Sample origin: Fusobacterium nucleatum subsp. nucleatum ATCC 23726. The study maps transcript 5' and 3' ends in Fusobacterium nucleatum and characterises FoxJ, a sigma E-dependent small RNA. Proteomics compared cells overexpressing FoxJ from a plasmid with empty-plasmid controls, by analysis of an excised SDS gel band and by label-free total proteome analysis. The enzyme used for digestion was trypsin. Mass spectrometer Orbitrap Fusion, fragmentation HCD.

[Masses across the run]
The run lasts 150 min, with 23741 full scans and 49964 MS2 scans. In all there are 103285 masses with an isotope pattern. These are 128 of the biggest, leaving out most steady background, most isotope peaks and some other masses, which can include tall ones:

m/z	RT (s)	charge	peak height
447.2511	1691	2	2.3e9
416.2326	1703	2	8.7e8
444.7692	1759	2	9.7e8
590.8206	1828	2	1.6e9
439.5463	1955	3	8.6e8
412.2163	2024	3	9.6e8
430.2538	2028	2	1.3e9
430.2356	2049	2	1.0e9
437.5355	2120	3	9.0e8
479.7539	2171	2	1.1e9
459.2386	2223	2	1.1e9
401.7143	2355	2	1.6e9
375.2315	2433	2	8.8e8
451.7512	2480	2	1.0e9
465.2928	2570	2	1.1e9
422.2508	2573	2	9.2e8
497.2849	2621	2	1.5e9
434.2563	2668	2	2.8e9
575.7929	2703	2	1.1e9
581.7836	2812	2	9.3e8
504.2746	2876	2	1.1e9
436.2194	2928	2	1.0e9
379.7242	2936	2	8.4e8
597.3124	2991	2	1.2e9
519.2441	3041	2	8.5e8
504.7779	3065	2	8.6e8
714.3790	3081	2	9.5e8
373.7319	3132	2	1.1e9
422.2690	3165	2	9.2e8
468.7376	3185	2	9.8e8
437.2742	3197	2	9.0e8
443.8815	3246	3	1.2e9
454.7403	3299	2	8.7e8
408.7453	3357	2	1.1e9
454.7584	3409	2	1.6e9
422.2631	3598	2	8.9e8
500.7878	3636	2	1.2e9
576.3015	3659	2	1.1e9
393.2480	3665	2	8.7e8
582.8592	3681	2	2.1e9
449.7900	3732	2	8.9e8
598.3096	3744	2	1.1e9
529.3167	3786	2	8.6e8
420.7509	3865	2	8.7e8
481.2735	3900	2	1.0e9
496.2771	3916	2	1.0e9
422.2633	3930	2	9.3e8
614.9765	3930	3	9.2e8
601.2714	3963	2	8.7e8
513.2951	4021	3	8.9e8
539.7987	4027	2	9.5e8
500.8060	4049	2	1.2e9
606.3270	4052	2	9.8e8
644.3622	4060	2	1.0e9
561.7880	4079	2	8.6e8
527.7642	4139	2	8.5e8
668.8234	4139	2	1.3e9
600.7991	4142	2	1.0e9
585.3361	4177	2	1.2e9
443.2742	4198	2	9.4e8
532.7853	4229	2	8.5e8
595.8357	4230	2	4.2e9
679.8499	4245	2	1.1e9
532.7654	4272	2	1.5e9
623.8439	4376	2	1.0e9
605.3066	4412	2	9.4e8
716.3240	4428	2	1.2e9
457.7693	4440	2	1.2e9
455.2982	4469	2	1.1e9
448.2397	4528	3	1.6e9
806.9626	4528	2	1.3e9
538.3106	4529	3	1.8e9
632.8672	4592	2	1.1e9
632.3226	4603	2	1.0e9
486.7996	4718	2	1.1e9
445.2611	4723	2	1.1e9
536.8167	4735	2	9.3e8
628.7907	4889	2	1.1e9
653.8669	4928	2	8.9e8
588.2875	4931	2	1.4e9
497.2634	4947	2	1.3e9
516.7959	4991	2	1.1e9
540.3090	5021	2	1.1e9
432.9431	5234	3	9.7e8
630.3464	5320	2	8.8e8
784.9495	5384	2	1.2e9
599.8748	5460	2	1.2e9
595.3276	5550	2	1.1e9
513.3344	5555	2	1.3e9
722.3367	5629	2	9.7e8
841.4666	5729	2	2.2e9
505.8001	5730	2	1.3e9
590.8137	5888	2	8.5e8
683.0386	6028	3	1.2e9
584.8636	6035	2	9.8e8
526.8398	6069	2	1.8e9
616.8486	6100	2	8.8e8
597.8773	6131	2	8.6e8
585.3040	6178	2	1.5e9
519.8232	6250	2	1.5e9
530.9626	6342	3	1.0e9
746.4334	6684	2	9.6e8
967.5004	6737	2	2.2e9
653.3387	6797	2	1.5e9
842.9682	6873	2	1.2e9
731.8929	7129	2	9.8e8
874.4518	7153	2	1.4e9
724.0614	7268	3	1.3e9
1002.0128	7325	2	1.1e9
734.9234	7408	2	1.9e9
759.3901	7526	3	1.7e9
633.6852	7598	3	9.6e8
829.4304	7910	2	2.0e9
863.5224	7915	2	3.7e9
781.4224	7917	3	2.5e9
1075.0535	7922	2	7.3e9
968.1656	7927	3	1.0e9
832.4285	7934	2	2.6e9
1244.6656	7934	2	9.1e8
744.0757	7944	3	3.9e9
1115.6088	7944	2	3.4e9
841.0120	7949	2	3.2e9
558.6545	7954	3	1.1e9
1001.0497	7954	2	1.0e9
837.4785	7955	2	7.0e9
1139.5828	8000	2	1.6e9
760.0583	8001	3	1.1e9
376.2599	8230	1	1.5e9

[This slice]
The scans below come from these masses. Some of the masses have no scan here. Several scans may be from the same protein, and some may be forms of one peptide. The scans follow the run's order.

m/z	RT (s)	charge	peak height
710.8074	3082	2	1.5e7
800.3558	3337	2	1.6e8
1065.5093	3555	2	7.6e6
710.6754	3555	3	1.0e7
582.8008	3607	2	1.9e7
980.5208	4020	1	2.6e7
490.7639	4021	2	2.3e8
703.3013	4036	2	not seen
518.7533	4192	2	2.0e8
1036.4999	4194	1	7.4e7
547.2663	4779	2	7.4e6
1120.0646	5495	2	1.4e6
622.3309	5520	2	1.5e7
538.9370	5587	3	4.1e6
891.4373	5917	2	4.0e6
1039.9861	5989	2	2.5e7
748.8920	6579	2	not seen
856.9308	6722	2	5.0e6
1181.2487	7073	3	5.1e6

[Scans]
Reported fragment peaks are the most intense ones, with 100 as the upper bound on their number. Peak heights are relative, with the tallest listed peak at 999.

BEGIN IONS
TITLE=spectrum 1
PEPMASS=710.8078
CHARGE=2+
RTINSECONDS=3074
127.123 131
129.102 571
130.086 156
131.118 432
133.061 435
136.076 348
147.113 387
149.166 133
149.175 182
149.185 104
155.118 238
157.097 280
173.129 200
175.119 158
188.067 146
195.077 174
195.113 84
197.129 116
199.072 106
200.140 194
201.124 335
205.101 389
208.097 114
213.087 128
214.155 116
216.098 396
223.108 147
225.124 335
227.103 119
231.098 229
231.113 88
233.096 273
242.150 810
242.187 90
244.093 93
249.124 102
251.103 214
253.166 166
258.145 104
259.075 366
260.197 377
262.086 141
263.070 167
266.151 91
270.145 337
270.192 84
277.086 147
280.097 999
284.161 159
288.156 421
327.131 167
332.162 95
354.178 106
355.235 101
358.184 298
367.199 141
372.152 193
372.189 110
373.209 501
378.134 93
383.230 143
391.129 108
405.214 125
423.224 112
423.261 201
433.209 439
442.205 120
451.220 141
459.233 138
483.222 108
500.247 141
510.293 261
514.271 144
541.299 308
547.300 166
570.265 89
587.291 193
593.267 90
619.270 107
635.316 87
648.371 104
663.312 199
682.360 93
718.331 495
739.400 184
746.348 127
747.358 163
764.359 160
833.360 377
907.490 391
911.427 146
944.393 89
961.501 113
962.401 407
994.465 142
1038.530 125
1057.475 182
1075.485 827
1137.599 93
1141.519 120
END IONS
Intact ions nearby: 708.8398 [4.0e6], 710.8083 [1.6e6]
Suggested sequence: KNEQYTFTEM(+15.99)N, confident
Annotation:
133.061	y1
280.097	y2
372.189	b3
500.247	b4
663.312	b5
332.162	b5^2+
764.359	b6
911.427	b7
1141.519	b9
216.098	y2-CH4SO
262.086	y2-H2O
263.070	y2-NH3
391.129	y3-H2O
354.178	b3-H2O
483.222	b4-NH3
746.348	b6-H2O
994.465	b8-H2O
635.316	a5
136.076	Imm-Y

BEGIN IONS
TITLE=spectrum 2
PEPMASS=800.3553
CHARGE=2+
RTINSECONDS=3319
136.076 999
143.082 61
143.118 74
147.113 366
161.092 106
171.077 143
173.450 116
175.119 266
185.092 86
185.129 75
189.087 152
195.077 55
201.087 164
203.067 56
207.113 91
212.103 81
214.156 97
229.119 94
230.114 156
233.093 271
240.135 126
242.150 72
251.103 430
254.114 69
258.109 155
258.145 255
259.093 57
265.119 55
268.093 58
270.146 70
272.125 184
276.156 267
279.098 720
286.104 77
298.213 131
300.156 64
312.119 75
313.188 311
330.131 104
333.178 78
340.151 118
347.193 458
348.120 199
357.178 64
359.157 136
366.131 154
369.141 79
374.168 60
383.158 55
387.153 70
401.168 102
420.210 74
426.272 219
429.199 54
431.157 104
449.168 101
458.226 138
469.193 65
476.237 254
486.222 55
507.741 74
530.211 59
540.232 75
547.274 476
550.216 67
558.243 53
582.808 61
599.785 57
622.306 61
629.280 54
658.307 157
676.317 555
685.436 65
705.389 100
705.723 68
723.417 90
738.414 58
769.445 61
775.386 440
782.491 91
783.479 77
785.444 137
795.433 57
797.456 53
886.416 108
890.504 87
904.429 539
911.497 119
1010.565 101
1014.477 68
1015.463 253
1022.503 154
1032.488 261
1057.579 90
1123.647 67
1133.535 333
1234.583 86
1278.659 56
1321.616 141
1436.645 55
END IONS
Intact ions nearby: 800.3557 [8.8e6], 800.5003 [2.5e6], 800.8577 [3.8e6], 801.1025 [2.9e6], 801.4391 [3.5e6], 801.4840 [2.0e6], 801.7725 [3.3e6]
Suggested sequence: YDSTTQEVEAEAEK, confident
Annotation:
147.113	y1
276.156	y2
347.193	y3
476.237	y4
547.274	y5
676.317	y6
775.386	y7
904.429	y8
1032.488	y9
1133.535	y10
1234.583	y11
1321.616	y12
1436.645	y13
279.098	b2
366.131	b3
258.145	y2-H2O
458.226	y4-H2O
658.307	y6-H2O
886.416	y8-H2O
1014.477	y9-H2O
1015.463	y9-NH3
507.741	y9-H2O^2+
348.120	b3-H2O
449.168	b4-H2O
550.216	b5-H2O
251.103	a2
161.092	internal ST-CO
171.077	internal ST-H2O
189.087	internal ST
201.087	internal EA
203.067	internal DS
212.103	internal TQ-H2O
229.119	internal EV
230.114	internal TQ
254.114	internal AEA-H2O
258.109	internal QE
272.125	internal AEA
300.156	internal VEA
312.119	internal EAE-H2O
330.131	internal EAE
357.178	internal QEV
359.157	internal TQE
401.168	internal EAEA
429.199	internal EVEA
486.222	internal QEVE
136.076	Imm-Y

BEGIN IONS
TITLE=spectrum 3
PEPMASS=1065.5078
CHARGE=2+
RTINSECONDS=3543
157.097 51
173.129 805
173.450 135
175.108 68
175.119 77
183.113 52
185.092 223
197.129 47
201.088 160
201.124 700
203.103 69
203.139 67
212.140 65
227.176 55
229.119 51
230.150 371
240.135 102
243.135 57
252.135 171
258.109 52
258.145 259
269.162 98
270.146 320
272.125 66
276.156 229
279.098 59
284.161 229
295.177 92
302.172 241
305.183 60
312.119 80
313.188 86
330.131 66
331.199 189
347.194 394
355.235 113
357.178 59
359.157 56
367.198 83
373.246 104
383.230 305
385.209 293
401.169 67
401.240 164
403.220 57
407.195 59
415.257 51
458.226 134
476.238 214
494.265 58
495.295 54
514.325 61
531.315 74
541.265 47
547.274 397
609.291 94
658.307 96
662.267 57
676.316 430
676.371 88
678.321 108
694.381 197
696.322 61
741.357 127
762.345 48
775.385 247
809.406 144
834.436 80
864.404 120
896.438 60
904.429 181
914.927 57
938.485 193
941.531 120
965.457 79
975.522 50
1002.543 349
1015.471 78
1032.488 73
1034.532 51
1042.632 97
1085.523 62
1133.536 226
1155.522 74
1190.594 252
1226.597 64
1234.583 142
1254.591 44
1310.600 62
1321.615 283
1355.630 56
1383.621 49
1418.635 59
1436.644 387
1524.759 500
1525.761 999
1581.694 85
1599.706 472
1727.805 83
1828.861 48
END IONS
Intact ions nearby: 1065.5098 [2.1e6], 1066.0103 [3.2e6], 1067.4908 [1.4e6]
Relative to scan 2, this peptide measures about 530.30 Da heavier. The peaks in common include that scan's y6, y7, y8, y9, y10, y11, y12 and y13. Shifted by that mass: scan 2's b2 to 809.406 (b7 here), b3 to 896.438 (b8 here).
Suggested sequence: TVTTKYDSTTQEVEAEAEK, confident
Annotation:
276.156	y2
347.194	y3
476.238	y4
547.274	y5
676.316	y6
775.385	y7
904.429	y8
1032.488	y9
1133.536	y10
1234.583	y11
1321.615	y12
1436.644	y13
1599.706	y14
1727.805	y15
864.404	y15^2+
1828.861	y16
914.927	y16^2+
965.457	y17^2+
201.124	b2
302.172	b3
403.220	b4
531.315	b5
694.381	b6
809.406	b7
896.438	b8
1226.597	b11
1355.630	b12
678.321	b12^2+
258.145	y2-H2O
458.226	y4-H2O
658.307	y6-H2O
1418.635	y13-H2O
1581.694	y14-H2O
183.113	b2-H2O
284.161	b3-H2O
385.209	b4-H2O
676.371	b6-H2O
173.129	a2
175.108	internal TT-CO
185.092	internal TT-H2O
201.088	internal EA
203.103	internal TT
212.140	internal TK-H2O
229.119	internal EV
230.150	internal TK
258.109	internal QE
272.125	internal AEA
279.098	internal YD
312.119	internal EAE-H2O
313.188	internal TTK-H2O
330.131	internal EAE
331.199	internal TTK
357.178	internal QEV
359.157	internal TQE
401.169	internal EAEA
407.195	internal KYD
494.265	internal TTKY

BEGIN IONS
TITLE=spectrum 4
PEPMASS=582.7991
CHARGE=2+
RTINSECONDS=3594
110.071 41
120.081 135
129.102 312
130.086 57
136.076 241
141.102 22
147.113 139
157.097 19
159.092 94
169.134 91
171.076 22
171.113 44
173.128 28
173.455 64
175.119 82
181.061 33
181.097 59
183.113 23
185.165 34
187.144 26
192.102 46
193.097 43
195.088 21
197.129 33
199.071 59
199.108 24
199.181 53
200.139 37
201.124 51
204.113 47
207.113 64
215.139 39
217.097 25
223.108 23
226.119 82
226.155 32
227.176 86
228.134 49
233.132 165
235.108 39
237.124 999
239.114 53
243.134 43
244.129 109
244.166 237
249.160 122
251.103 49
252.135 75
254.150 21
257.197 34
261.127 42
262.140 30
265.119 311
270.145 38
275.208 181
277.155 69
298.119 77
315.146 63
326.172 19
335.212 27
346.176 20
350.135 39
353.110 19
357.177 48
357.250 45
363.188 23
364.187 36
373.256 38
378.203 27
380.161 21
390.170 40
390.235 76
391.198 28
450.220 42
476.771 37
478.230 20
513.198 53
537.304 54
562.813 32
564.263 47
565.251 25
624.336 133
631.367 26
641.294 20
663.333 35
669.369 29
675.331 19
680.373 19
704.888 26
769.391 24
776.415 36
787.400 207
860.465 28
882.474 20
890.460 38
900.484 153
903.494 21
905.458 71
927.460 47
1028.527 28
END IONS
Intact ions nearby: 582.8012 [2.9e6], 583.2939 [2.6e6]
Suggested sequence: TYIYSFDKK, confident
Annotation:
147.113	y1
275.208	y2
390.235	y3
537.304	y4
624.336	y5
787.400	y6
900.484	y7
265.119	b2
378.203	b3
129.102	y1-H2O
130.086	y1-NH3
257.197	y2-H2O
769.391	y6-H2O
882.474	y7-H2O
237.124	a2
346.176	internal IYS-H2O
350.135	internal SFD
364.187	internal IYS
391.198	internal FDK
478.230	internal SFDK
513.198	internal YSFD
120.081	Imm-F
136.076	Imm-Y

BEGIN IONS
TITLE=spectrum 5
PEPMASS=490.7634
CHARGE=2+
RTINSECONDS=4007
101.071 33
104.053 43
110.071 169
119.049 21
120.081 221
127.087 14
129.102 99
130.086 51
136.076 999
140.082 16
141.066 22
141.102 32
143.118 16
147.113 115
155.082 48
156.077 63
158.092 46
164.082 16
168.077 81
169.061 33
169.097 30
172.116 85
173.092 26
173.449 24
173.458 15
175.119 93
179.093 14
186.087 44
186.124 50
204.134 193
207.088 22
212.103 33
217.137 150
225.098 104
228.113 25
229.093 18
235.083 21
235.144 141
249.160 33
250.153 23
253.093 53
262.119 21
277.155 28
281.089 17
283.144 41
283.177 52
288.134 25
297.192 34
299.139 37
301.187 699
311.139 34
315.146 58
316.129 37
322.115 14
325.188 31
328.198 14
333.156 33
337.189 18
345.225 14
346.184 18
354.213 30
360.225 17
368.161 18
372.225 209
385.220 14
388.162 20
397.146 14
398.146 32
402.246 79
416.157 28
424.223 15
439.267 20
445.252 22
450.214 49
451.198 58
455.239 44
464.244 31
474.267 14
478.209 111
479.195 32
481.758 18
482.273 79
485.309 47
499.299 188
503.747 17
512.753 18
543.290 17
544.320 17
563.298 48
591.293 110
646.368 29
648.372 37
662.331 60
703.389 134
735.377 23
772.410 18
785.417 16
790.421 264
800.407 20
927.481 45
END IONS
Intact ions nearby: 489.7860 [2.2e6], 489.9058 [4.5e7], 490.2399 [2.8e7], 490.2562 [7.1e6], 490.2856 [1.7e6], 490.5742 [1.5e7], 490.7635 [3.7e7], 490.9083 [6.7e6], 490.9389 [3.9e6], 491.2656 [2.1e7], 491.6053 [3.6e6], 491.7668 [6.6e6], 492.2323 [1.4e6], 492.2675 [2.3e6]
Suggested sequence: QGFYLAPGK, confident
Annotation:
147.113	y1
204.134	y2
301.187	y3
372.225	y4
485.309	y5
648.372	y6
186.087	b2
333.156	b3
129.102	y1-H2O
130.086	y1-NH3
186.124	y2-H2O
283.177	y3-H2O
354.213	y4-H2O
168.077	b2-H2O
169.061	b2-NH3
315.146	b3-H2O
316.129	b3-NH3
478.209	b4-H2O
479.195	b4-NH3
591.293	b5-H2O
662.331	b6-H2O
101.071	a1
158.092	a2
481.758	precursor-H2O^2+
127.087	internal PG-CO
141.102	internal AP-CO
155.082	internal PG
169.097	internal AP
249.160	internal YL-CO
277.155	internal YL
283.144	internal FY-CO
311.139	internal FY
368.161	internal GFY
424.223	internal FYL
120.081	Imm-F
136.076	Imm-Y

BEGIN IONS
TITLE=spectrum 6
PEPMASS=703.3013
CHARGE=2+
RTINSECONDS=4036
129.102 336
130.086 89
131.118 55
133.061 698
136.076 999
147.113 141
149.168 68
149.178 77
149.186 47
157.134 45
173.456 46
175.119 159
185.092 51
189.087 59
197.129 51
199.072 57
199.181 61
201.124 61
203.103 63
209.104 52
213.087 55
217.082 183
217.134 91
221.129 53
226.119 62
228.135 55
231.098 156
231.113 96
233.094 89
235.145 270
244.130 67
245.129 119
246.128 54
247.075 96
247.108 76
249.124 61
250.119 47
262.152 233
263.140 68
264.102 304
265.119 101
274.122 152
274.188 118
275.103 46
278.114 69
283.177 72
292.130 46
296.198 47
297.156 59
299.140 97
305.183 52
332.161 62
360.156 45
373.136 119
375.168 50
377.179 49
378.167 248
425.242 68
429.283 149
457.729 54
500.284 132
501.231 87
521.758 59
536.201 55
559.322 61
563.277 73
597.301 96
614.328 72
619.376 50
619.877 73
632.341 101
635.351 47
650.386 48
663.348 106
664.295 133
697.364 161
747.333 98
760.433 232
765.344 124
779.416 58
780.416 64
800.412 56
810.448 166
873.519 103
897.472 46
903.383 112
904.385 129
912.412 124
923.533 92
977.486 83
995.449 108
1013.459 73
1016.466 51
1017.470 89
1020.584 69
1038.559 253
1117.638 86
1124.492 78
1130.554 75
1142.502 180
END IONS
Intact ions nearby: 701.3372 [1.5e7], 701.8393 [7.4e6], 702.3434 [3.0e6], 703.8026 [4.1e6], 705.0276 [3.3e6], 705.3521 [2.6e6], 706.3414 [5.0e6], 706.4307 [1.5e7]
Suggested sequence: KN(+0.98)EQYTFTEMN, probable
Annotation:
133.061	y1
264.102	y2
244.130	b2
501.231	b4
664.295	b5
765.344	b6
912.412	b7
1013.459	b8
1142.502	b9
247.075	y2-NH3
226.119	b2-H2O
747.333	b6-H2O
995.449	b8-H2O
1124.492	b9-H2O
360.156	internal FTE-H2O
373.136	internal N(+0.98)EQ
378.167	internal FTE
536.201	internal N(+0.98)EQY
136.076	Imm-Y

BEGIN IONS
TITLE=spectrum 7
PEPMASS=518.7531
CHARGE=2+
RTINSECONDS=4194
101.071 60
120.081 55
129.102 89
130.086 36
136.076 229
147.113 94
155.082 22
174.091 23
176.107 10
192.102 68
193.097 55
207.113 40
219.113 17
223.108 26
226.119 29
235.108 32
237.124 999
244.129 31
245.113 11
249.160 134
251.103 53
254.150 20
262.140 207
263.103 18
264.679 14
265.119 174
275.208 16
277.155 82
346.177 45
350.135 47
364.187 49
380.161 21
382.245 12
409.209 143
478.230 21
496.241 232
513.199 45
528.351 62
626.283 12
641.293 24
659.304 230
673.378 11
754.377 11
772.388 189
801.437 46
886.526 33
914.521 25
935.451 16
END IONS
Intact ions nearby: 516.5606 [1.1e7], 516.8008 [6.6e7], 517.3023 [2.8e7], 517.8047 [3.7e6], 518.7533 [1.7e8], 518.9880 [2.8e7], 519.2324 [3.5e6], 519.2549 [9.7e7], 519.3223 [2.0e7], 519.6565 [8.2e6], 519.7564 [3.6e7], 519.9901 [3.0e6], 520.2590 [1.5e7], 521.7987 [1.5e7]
Against scan 4, the neutral mass is about 128.09 Da lighter. Shared peaks include that scan's b2 and y1. Shifted by that mass: scan 4's y3 to 262.140 (y2 here), y4 to 409.209 (y3 here), y5 to 496.241 (y4 here), y6 to 659.304 (y5 here), y7 to 772.388 (y6 here).
Suggested sequence: TYIYSFDK, confident
Annotation:
147.113	y1
262.140	y2
409.209	y3
496.241	y4
659.304	y5
772.388	y6
935.451	y7
265.119	b2
129.102	y1-H2O
130.086	y1-NH3
244.129	y2-H2O
245.113	y2-NH3
478.230	y4-H2O
641.293	y5-H2O
754.377	y6-H2O
237.124	a2
207.113	internal SF-CO
223.108	internal YS-CO
235.108	internal SF
249.160	internal YI-CO
251.103	internal YS
263.103	internal FD
277.155	internal YI
346.177	internal IYS-H2O
350.135	internal SFD
364.187	internal IYS
513.199	internal YSFD
120.081	Imm-F
136.076	Imm-Y
Probably co-isolated: FRQLAGAGLIPGVKK (3+, m/z 518.99): y2 275.208, y5 528.351, b6 673.378, b8 801.437, b9 914.521

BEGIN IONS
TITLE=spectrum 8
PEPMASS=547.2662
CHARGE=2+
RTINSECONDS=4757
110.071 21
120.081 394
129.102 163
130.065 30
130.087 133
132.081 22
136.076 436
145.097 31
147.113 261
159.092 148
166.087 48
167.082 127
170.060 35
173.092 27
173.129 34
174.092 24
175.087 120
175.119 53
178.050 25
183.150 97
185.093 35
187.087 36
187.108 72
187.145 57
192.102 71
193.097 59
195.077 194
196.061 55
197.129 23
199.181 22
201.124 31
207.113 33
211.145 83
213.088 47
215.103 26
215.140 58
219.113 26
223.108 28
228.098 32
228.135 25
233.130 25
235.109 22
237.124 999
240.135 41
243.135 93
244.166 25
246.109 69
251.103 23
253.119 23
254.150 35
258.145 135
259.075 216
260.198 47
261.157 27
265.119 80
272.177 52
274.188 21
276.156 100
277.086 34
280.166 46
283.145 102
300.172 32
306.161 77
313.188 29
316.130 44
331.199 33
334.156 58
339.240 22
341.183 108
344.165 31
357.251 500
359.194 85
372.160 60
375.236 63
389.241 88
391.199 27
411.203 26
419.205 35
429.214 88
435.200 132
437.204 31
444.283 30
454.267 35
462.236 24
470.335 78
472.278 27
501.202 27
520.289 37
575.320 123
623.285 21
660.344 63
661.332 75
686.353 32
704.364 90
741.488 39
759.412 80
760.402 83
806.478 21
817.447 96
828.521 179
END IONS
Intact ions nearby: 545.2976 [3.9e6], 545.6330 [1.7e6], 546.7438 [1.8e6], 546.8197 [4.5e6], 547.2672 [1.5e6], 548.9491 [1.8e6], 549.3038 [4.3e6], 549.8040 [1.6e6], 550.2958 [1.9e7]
Suggested sequence: EM(+15.99)LEWLEK, confident
Annotation:
147.113	y1
276.156	y2
389.241	y3
575.320	y4
704.364	y5
817.447	y6
277.086	b2
129.102	y1-H2O
130.087	y1-NH3
258.145	y2-H2O
686.353	y5-H2O
213.088	b2-CH4SO
259.075	b2-H2O
372.160	b3-H2O
501.202	b4-H2O
159.092	Imm-W
Probably co-isolated: TYSGTLLPIK (2+, m/z 546.82): y2 260.198, b2 265.119, y3 357.251, y4 470.335, y7 741.488, y8 828.521

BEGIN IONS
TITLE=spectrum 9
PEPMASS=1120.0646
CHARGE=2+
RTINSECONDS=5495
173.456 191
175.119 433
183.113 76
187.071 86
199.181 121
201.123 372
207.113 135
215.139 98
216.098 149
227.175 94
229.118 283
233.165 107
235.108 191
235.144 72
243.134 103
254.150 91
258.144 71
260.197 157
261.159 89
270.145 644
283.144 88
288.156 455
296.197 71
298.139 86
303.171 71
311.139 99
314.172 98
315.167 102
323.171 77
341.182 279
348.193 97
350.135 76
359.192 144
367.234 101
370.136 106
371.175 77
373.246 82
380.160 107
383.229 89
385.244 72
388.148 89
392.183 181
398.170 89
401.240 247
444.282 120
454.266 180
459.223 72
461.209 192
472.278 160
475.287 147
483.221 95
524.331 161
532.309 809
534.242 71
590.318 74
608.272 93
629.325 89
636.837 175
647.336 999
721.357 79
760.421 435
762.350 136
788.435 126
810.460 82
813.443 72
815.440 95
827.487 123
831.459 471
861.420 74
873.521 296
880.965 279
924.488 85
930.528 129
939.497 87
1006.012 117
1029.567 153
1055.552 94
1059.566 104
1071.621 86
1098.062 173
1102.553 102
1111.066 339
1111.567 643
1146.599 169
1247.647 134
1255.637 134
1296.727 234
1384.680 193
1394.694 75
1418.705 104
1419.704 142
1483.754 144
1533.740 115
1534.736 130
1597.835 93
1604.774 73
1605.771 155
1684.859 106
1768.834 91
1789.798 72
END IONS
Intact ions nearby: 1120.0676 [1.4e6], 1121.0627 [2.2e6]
Suggested sequence: unidentified

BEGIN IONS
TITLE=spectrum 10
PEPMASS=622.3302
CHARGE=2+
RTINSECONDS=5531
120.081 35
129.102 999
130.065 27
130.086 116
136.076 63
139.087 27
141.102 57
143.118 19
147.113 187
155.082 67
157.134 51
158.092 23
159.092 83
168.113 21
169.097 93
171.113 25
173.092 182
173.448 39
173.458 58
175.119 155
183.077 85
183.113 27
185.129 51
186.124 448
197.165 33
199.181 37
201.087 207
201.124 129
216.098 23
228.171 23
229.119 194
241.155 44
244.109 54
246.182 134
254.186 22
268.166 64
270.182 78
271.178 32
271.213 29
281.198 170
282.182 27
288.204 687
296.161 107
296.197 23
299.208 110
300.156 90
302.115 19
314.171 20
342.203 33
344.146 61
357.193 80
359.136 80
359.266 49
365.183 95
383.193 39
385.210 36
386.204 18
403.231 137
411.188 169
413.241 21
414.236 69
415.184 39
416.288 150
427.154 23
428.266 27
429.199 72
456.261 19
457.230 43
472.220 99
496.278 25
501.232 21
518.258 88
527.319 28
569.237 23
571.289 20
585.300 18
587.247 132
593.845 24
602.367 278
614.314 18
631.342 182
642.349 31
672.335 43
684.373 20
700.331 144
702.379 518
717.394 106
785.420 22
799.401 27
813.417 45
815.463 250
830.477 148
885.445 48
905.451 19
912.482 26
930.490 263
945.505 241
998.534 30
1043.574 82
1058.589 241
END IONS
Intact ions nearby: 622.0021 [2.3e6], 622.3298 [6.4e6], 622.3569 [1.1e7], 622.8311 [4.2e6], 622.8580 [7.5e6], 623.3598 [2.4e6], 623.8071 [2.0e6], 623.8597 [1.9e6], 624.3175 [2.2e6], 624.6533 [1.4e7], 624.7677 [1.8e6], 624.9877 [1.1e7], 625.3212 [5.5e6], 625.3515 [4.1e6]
Suggested sequence: EALDIAIDDIR, confident
Annotation:
175.119	y1
288.204	y2
403.231	y3
518.258	y4
631.342	y5
702.379	y6
815.463	y7
930.490	y8
1043.574	y9
201.087	b2
314.171	b3
429.199	b4
158.092	y1-NH3
271.178	y2-NH3
386.204	y3-NH3
501.232	y4-NH3
614.314	y5-NH3
684.373	y6-H2O
912.482	y8-H2O
183.077	b2-H2O
296.161	b3-H2O
411.188	b4-H2O
173.092	a2
300.156	internal ALD
342.203	internal LDI
344.146	internal IDD
413.241	internal ALDI
415.184	internal AIDD
457.230	internal IDDI
Probably co-isolated: GKLDLDWGLVK (2+, m/z 622.36): y1 147.113, b2 186.124, y2 246.182, b3 299.208, y3 359.266, b4 414.236, y4 416.288, b5 527.319, y5 602.367, b6 642.349, y6 717.394, y7 830.477, b8 885.445, y8 945.505, b9 998.534, y9 1058.589

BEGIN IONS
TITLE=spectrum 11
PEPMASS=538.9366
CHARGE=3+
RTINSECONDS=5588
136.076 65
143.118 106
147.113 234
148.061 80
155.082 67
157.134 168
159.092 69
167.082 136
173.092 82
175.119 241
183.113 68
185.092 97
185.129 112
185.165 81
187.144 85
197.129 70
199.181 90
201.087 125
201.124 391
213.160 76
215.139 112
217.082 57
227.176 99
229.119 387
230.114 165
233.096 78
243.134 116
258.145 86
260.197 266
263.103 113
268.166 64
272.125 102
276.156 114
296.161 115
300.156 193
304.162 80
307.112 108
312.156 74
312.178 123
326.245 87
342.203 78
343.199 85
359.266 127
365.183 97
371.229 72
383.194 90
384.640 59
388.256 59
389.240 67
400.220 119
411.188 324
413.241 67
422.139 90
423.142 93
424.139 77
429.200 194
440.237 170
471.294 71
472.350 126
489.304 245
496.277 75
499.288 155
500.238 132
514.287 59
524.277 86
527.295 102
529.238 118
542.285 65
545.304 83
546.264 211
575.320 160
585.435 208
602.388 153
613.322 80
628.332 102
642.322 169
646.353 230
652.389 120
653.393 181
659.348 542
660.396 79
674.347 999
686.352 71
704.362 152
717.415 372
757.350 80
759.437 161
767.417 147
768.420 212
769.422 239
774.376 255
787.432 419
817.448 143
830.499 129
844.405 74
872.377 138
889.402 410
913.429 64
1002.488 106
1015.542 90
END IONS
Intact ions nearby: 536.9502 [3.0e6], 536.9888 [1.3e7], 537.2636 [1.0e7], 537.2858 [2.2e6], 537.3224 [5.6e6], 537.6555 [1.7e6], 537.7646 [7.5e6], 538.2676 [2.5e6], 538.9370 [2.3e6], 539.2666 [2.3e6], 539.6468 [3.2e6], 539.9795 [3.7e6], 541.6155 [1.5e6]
Against scan 10, this peptide measures about 371.14 Da heavier. The peaks in common include that scan's b2 and b4. Shifted by that mass: that scan's y1 to 546.264 (y4 here), y2 to 659.348 (y5 here), y3 to 774.376 (y6 here), y4 to 889.402 (y7 here), y5 to 1002.488 (y8 here).
Suggested sequence: EALDIAIDDIRNQE, confident
Annotation:
148.061	y1
546.264	y4
659.348	y5
774.376	y6
889.402	y7
1002.488	y8
201.087	b2
429.200	b4
542.285	b5
613.322	b6
529.238	y4-NH3
642.322	y5-NH3
757.350	y6-NH3
872.377	y7-NH3
296.161	b3-H2O
411.188	b4-H2O
524.277	b5-H2O
173.092	a2
514.287	a5
300.156	internal ALD
342.203	internal LDI
413.241	internal ALDI
Probably co-isolated: RVTTSELLDITQLK (3+, m/z 539.65): y1 147.113, y2 260.197, y3 388.256, y4 489.304, b5 545.304, y5 602.388, b6 674.347, y6 717.415, b7 787.432, y7 830.499, b9 1015.542

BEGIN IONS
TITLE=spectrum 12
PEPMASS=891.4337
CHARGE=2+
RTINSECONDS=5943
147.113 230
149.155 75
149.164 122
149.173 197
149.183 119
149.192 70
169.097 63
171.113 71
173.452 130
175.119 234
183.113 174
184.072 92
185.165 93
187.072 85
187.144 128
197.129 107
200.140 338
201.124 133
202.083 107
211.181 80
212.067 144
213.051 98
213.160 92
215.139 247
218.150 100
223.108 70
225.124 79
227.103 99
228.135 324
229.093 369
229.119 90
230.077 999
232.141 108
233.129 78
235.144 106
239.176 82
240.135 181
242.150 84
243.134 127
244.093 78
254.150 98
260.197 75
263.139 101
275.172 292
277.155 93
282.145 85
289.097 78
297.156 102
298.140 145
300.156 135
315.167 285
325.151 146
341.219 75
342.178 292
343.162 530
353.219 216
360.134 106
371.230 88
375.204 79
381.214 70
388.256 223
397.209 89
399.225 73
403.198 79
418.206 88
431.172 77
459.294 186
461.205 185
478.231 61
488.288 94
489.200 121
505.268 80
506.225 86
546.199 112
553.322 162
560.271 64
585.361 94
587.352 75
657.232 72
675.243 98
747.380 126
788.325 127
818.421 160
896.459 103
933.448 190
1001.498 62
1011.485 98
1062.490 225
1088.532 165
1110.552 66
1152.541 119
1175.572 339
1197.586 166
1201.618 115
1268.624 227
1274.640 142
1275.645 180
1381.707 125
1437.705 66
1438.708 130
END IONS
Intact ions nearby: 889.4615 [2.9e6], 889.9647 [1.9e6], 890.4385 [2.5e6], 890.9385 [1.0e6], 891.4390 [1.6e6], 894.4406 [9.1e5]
Suggested sequence: unidentified

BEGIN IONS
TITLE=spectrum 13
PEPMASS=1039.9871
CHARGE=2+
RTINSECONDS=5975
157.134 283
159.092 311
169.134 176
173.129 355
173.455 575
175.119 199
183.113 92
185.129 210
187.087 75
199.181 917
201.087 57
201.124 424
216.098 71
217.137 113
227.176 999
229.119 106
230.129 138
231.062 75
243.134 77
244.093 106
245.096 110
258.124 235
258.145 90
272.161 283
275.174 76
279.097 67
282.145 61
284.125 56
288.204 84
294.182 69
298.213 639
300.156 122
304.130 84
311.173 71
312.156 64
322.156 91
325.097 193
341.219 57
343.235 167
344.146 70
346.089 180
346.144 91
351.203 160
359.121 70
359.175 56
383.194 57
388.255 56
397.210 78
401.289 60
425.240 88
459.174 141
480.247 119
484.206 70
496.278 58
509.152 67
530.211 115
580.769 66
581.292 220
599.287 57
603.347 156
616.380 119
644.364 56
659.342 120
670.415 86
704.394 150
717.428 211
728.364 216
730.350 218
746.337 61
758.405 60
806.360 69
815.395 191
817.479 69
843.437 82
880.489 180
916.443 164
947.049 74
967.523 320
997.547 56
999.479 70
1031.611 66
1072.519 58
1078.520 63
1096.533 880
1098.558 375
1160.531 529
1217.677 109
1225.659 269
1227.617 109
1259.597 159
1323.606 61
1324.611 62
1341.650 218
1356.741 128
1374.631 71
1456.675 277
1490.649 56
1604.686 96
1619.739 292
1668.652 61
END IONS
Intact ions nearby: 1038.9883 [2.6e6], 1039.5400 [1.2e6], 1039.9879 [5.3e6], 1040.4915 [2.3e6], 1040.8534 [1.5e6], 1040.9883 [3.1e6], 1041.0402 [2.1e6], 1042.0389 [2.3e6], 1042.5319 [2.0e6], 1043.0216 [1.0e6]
Suggested sequence: LIAIDDDYPM(+15.99)TSFTEGFK, confident
Annotation:
294.182	y2
351.203	y3
480.247	y4
581.292	y5
728.364	y6
815.395	y7
916.443	y8
1160.531	y10
580.769	y10^2+
1323.606	y11
227.176	b2
298.213	b3
999.479	y9-CH4SO
1096.533	y10-CH4SO
1259.597	y11-CH4SO
1374.631	y12-CH4SO
1604.686	y14-CH4SO
199.181	a2
300.156	internal AID
344.146	internal IDD
346.089	internal DDD
346.144	internal PM(+15.99)T
459.174	internal IDDD
509.152	internal DDDY
1324.611	y11 iso1
Probably co-isolated: TVAWYDNEMSYTSQLIR (2+, m/z 1038.99): y1 175.119, b2 201.124, b3 272.161, y2 288.204, y3 401.289, y5 616.380, y6 717.428, y7 880.489, y8 967.523, y9 1098.558, y11 1341.650, y12 1456.675, y13 1619.739

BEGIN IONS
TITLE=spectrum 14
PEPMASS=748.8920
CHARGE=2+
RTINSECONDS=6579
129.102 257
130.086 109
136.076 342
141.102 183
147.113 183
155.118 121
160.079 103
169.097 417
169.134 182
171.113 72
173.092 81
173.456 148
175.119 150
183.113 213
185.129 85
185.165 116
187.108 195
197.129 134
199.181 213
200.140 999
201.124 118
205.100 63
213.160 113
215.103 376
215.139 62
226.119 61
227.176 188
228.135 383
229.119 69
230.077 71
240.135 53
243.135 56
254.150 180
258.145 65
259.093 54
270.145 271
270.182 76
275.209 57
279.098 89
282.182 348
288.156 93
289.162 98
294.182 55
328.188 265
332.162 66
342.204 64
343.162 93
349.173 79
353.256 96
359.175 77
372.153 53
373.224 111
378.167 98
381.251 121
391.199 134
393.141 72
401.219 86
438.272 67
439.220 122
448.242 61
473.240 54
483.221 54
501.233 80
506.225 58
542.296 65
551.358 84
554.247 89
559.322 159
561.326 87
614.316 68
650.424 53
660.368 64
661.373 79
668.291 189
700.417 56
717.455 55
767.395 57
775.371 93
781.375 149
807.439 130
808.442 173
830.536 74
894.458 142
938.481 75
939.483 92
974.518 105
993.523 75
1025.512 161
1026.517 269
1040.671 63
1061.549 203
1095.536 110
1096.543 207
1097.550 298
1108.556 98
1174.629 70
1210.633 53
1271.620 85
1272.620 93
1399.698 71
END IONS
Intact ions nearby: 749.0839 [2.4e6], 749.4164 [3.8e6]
Suggested sequence: SSLLASMFTPSSIR, probable
Annotation:
175.119	y1
559.322	y5
660.368	y6
807.439	y7
1025.512	y9
1096.543	y10
288.156	b3
542.296	y5-NH3
270.145	b3-H2O

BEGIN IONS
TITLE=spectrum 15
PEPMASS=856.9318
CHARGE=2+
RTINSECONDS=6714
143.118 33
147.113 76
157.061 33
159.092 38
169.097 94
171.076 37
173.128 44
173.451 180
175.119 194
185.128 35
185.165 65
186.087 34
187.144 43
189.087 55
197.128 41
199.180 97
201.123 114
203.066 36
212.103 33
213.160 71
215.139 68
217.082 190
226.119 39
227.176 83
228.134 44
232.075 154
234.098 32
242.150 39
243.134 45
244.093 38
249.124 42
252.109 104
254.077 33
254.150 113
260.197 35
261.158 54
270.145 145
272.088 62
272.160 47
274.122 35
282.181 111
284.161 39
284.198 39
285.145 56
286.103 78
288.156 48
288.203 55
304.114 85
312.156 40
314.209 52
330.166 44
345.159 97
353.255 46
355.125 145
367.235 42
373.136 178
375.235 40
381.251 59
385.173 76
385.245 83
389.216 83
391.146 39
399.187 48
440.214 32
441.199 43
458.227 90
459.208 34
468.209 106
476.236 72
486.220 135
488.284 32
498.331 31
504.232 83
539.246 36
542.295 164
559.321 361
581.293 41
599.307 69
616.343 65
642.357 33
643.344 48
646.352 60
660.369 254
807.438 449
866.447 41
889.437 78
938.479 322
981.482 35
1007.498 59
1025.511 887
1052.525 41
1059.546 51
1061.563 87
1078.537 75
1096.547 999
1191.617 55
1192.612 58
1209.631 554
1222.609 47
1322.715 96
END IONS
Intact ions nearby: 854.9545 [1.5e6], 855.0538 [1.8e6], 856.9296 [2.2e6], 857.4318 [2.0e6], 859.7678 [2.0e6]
Relative to scan 14, this peptide measures about 216.08 Da heavier. The peaks in common include that scan's y1, y5, y6, y7, y9 and y10. Shifted by that mass: that scan's b3 to 504.232 (b5 here).
Suggested sequence: TN(+0.98)SSLLASMFTPSSIR, confident
Annotation:
175.119	y1
288.203	y2
375.235	y3
559.321	y5
660.369	y6
807.438	y7
938.479	y8
1025.511	y9
1096.547	y10
1209.631	y11
1322.715	y12
217.082	b2
304.114	b3
391.146	b4
504.232	b5
542.295	y5-NH3
642.357	y6-H2O
643.344	y6-NH3
1007.498	y9-H2O
1078.537	y10-H2O
1191.617	y11-H2O
1192.612	y11-NH3
286.103	b3-H2O
373.136	b4-H2O
486.220	b5-H2O
599.307	b6-H2O
189.087	a2
476.236	a5
173.128	internal SL-CO
185.128	internal LA
199.180	internal LL-CO
201.123	internal SL
203.066	internal N(+0.98)S
227.176	internal LL
249.124	internal FT
254.150	internal LAS-H2O
270.145	internal SSL-H2O
272.160	internal LAS
288.156	internal SSL
314.209	internal SLL
385.245	internal SLLA

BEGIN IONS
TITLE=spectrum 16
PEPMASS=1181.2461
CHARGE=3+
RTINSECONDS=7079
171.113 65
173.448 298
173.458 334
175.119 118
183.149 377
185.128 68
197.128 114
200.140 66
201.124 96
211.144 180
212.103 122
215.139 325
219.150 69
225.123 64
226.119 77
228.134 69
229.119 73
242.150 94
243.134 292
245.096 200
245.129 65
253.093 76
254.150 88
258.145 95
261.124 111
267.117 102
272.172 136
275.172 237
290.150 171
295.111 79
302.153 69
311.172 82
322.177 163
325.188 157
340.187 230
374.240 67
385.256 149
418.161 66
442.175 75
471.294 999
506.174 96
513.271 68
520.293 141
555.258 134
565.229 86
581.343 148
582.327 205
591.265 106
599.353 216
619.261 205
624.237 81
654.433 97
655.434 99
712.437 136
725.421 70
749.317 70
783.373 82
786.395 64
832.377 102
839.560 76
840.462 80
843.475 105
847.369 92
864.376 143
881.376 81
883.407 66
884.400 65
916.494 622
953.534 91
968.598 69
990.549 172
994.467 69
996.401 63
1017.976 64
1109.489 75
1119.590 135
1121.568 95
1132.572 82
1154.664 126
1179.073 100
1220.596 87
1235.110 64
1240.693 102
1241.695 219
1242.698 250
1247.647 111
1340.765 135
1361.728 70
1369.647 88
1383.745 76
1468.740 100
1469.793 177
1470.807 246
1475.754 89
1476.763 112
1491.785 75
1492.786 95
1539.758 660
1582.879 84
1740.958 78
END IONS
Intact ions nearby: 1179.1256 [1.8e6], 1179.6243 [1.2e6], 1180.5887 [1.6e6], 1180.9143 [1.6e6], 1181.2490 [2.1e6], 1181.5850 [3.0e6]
Suggested sequence: (+57.02)-LADIDFVAGATFTSEGFKEALDIAIDDIRNQE, unlikely
Annotation:
1132.572	y20^2+
171.113	b1
242.150	b2
1235.110	b23^2+
1468.740	y13-NH3

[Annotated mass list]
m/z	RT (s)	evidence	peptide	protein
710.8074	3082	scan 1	KNEQYTFTEM(+15.99)N	DUF2846 domain-containing protein (D5RBZ5)
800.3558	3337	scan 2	YDSTTQEVEAEAEK	DUF2846 domain-containing protein (D5RBZ5)
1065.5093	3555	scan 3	TVTTKYDSTTQEVEAEAEK	DUF2846 domain-containing protein (D5RBZ5)
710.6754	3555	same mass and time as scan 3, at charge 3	TVTTKYDSTTQEVEAEAEK	DUF2846 domain-containing protein (D5RBZ5)
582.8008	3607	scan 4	TYIYSFDKK	DUF2846 domain-containing protein (D5RBZ5)
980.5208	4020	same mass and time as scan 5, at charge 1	QGFYLAPGK	DUF2846 domain-containing protein (D5RBZ5)
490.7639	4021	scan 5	QGFYLAPGK	DUF2846 domain-containing protein (D5RBZ5)
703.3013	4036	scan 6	KN(+0.98)EQYTFTEMN	DUF2846 domain-containing protein (D5RBZ5)
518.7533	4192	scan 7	TYIYSFDK	DUF2846 domain-containing protein (D5RBZ5)
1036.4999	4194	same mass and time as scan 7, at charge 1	TYIYSFDK	DUF2846 domain-containing protein (D5RBZ5)
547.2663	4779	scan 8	EM(+15.99)LEWLEK	DUF2846 domain-containing protein (D5RBZ5)
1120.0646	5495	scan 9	not assigned	-
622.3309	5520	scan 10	EALDIAIDDIR	FMN-binding domain protein (D5RAR4)
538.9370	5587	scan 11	EALDIAIDDIRNQE	FMN-binding domain protein (D5RAR4)
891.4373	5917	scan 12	not assigned	-
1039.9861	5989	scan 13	LIAIDDDYPM(+15.99)TSFTEGFK	DUF2846 domain-containing protein (D5RBZ5)
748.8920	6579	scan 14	SSLLASMFTPSSIR	DUF2846 domain-containing protein (D5RBZ5)
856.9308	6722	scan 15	TN(+0.98)SSLLASMFTPSSIR	DUF2846 domain-containing protein (D5RBZ5)
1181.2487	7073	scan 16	(+57.02)-LADIDFVAGATFTSEGFKEALDIAIDDIRNQE (only a guess)	FMN-binding domain protein (D5RAR4), if the peptide is right

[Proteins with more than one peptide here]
- Scans 1, 2, 3, 4, 5, 6, 7, 8, 13, 14 and 15: 10 peptides of DUF2846 domain-containing protein (HMPREF0397_0730, D5RBZ5). These scans cover residues 32-39, 50-92 and 110-147 of its 147 residues.
- Scans 10 and 11: 2 peptides of FMN-binding domain protein (HMPREF0397_0299, D5RAR4). These scans cover residues 113-126 of its 126 residues. Scan 16 may belong here too.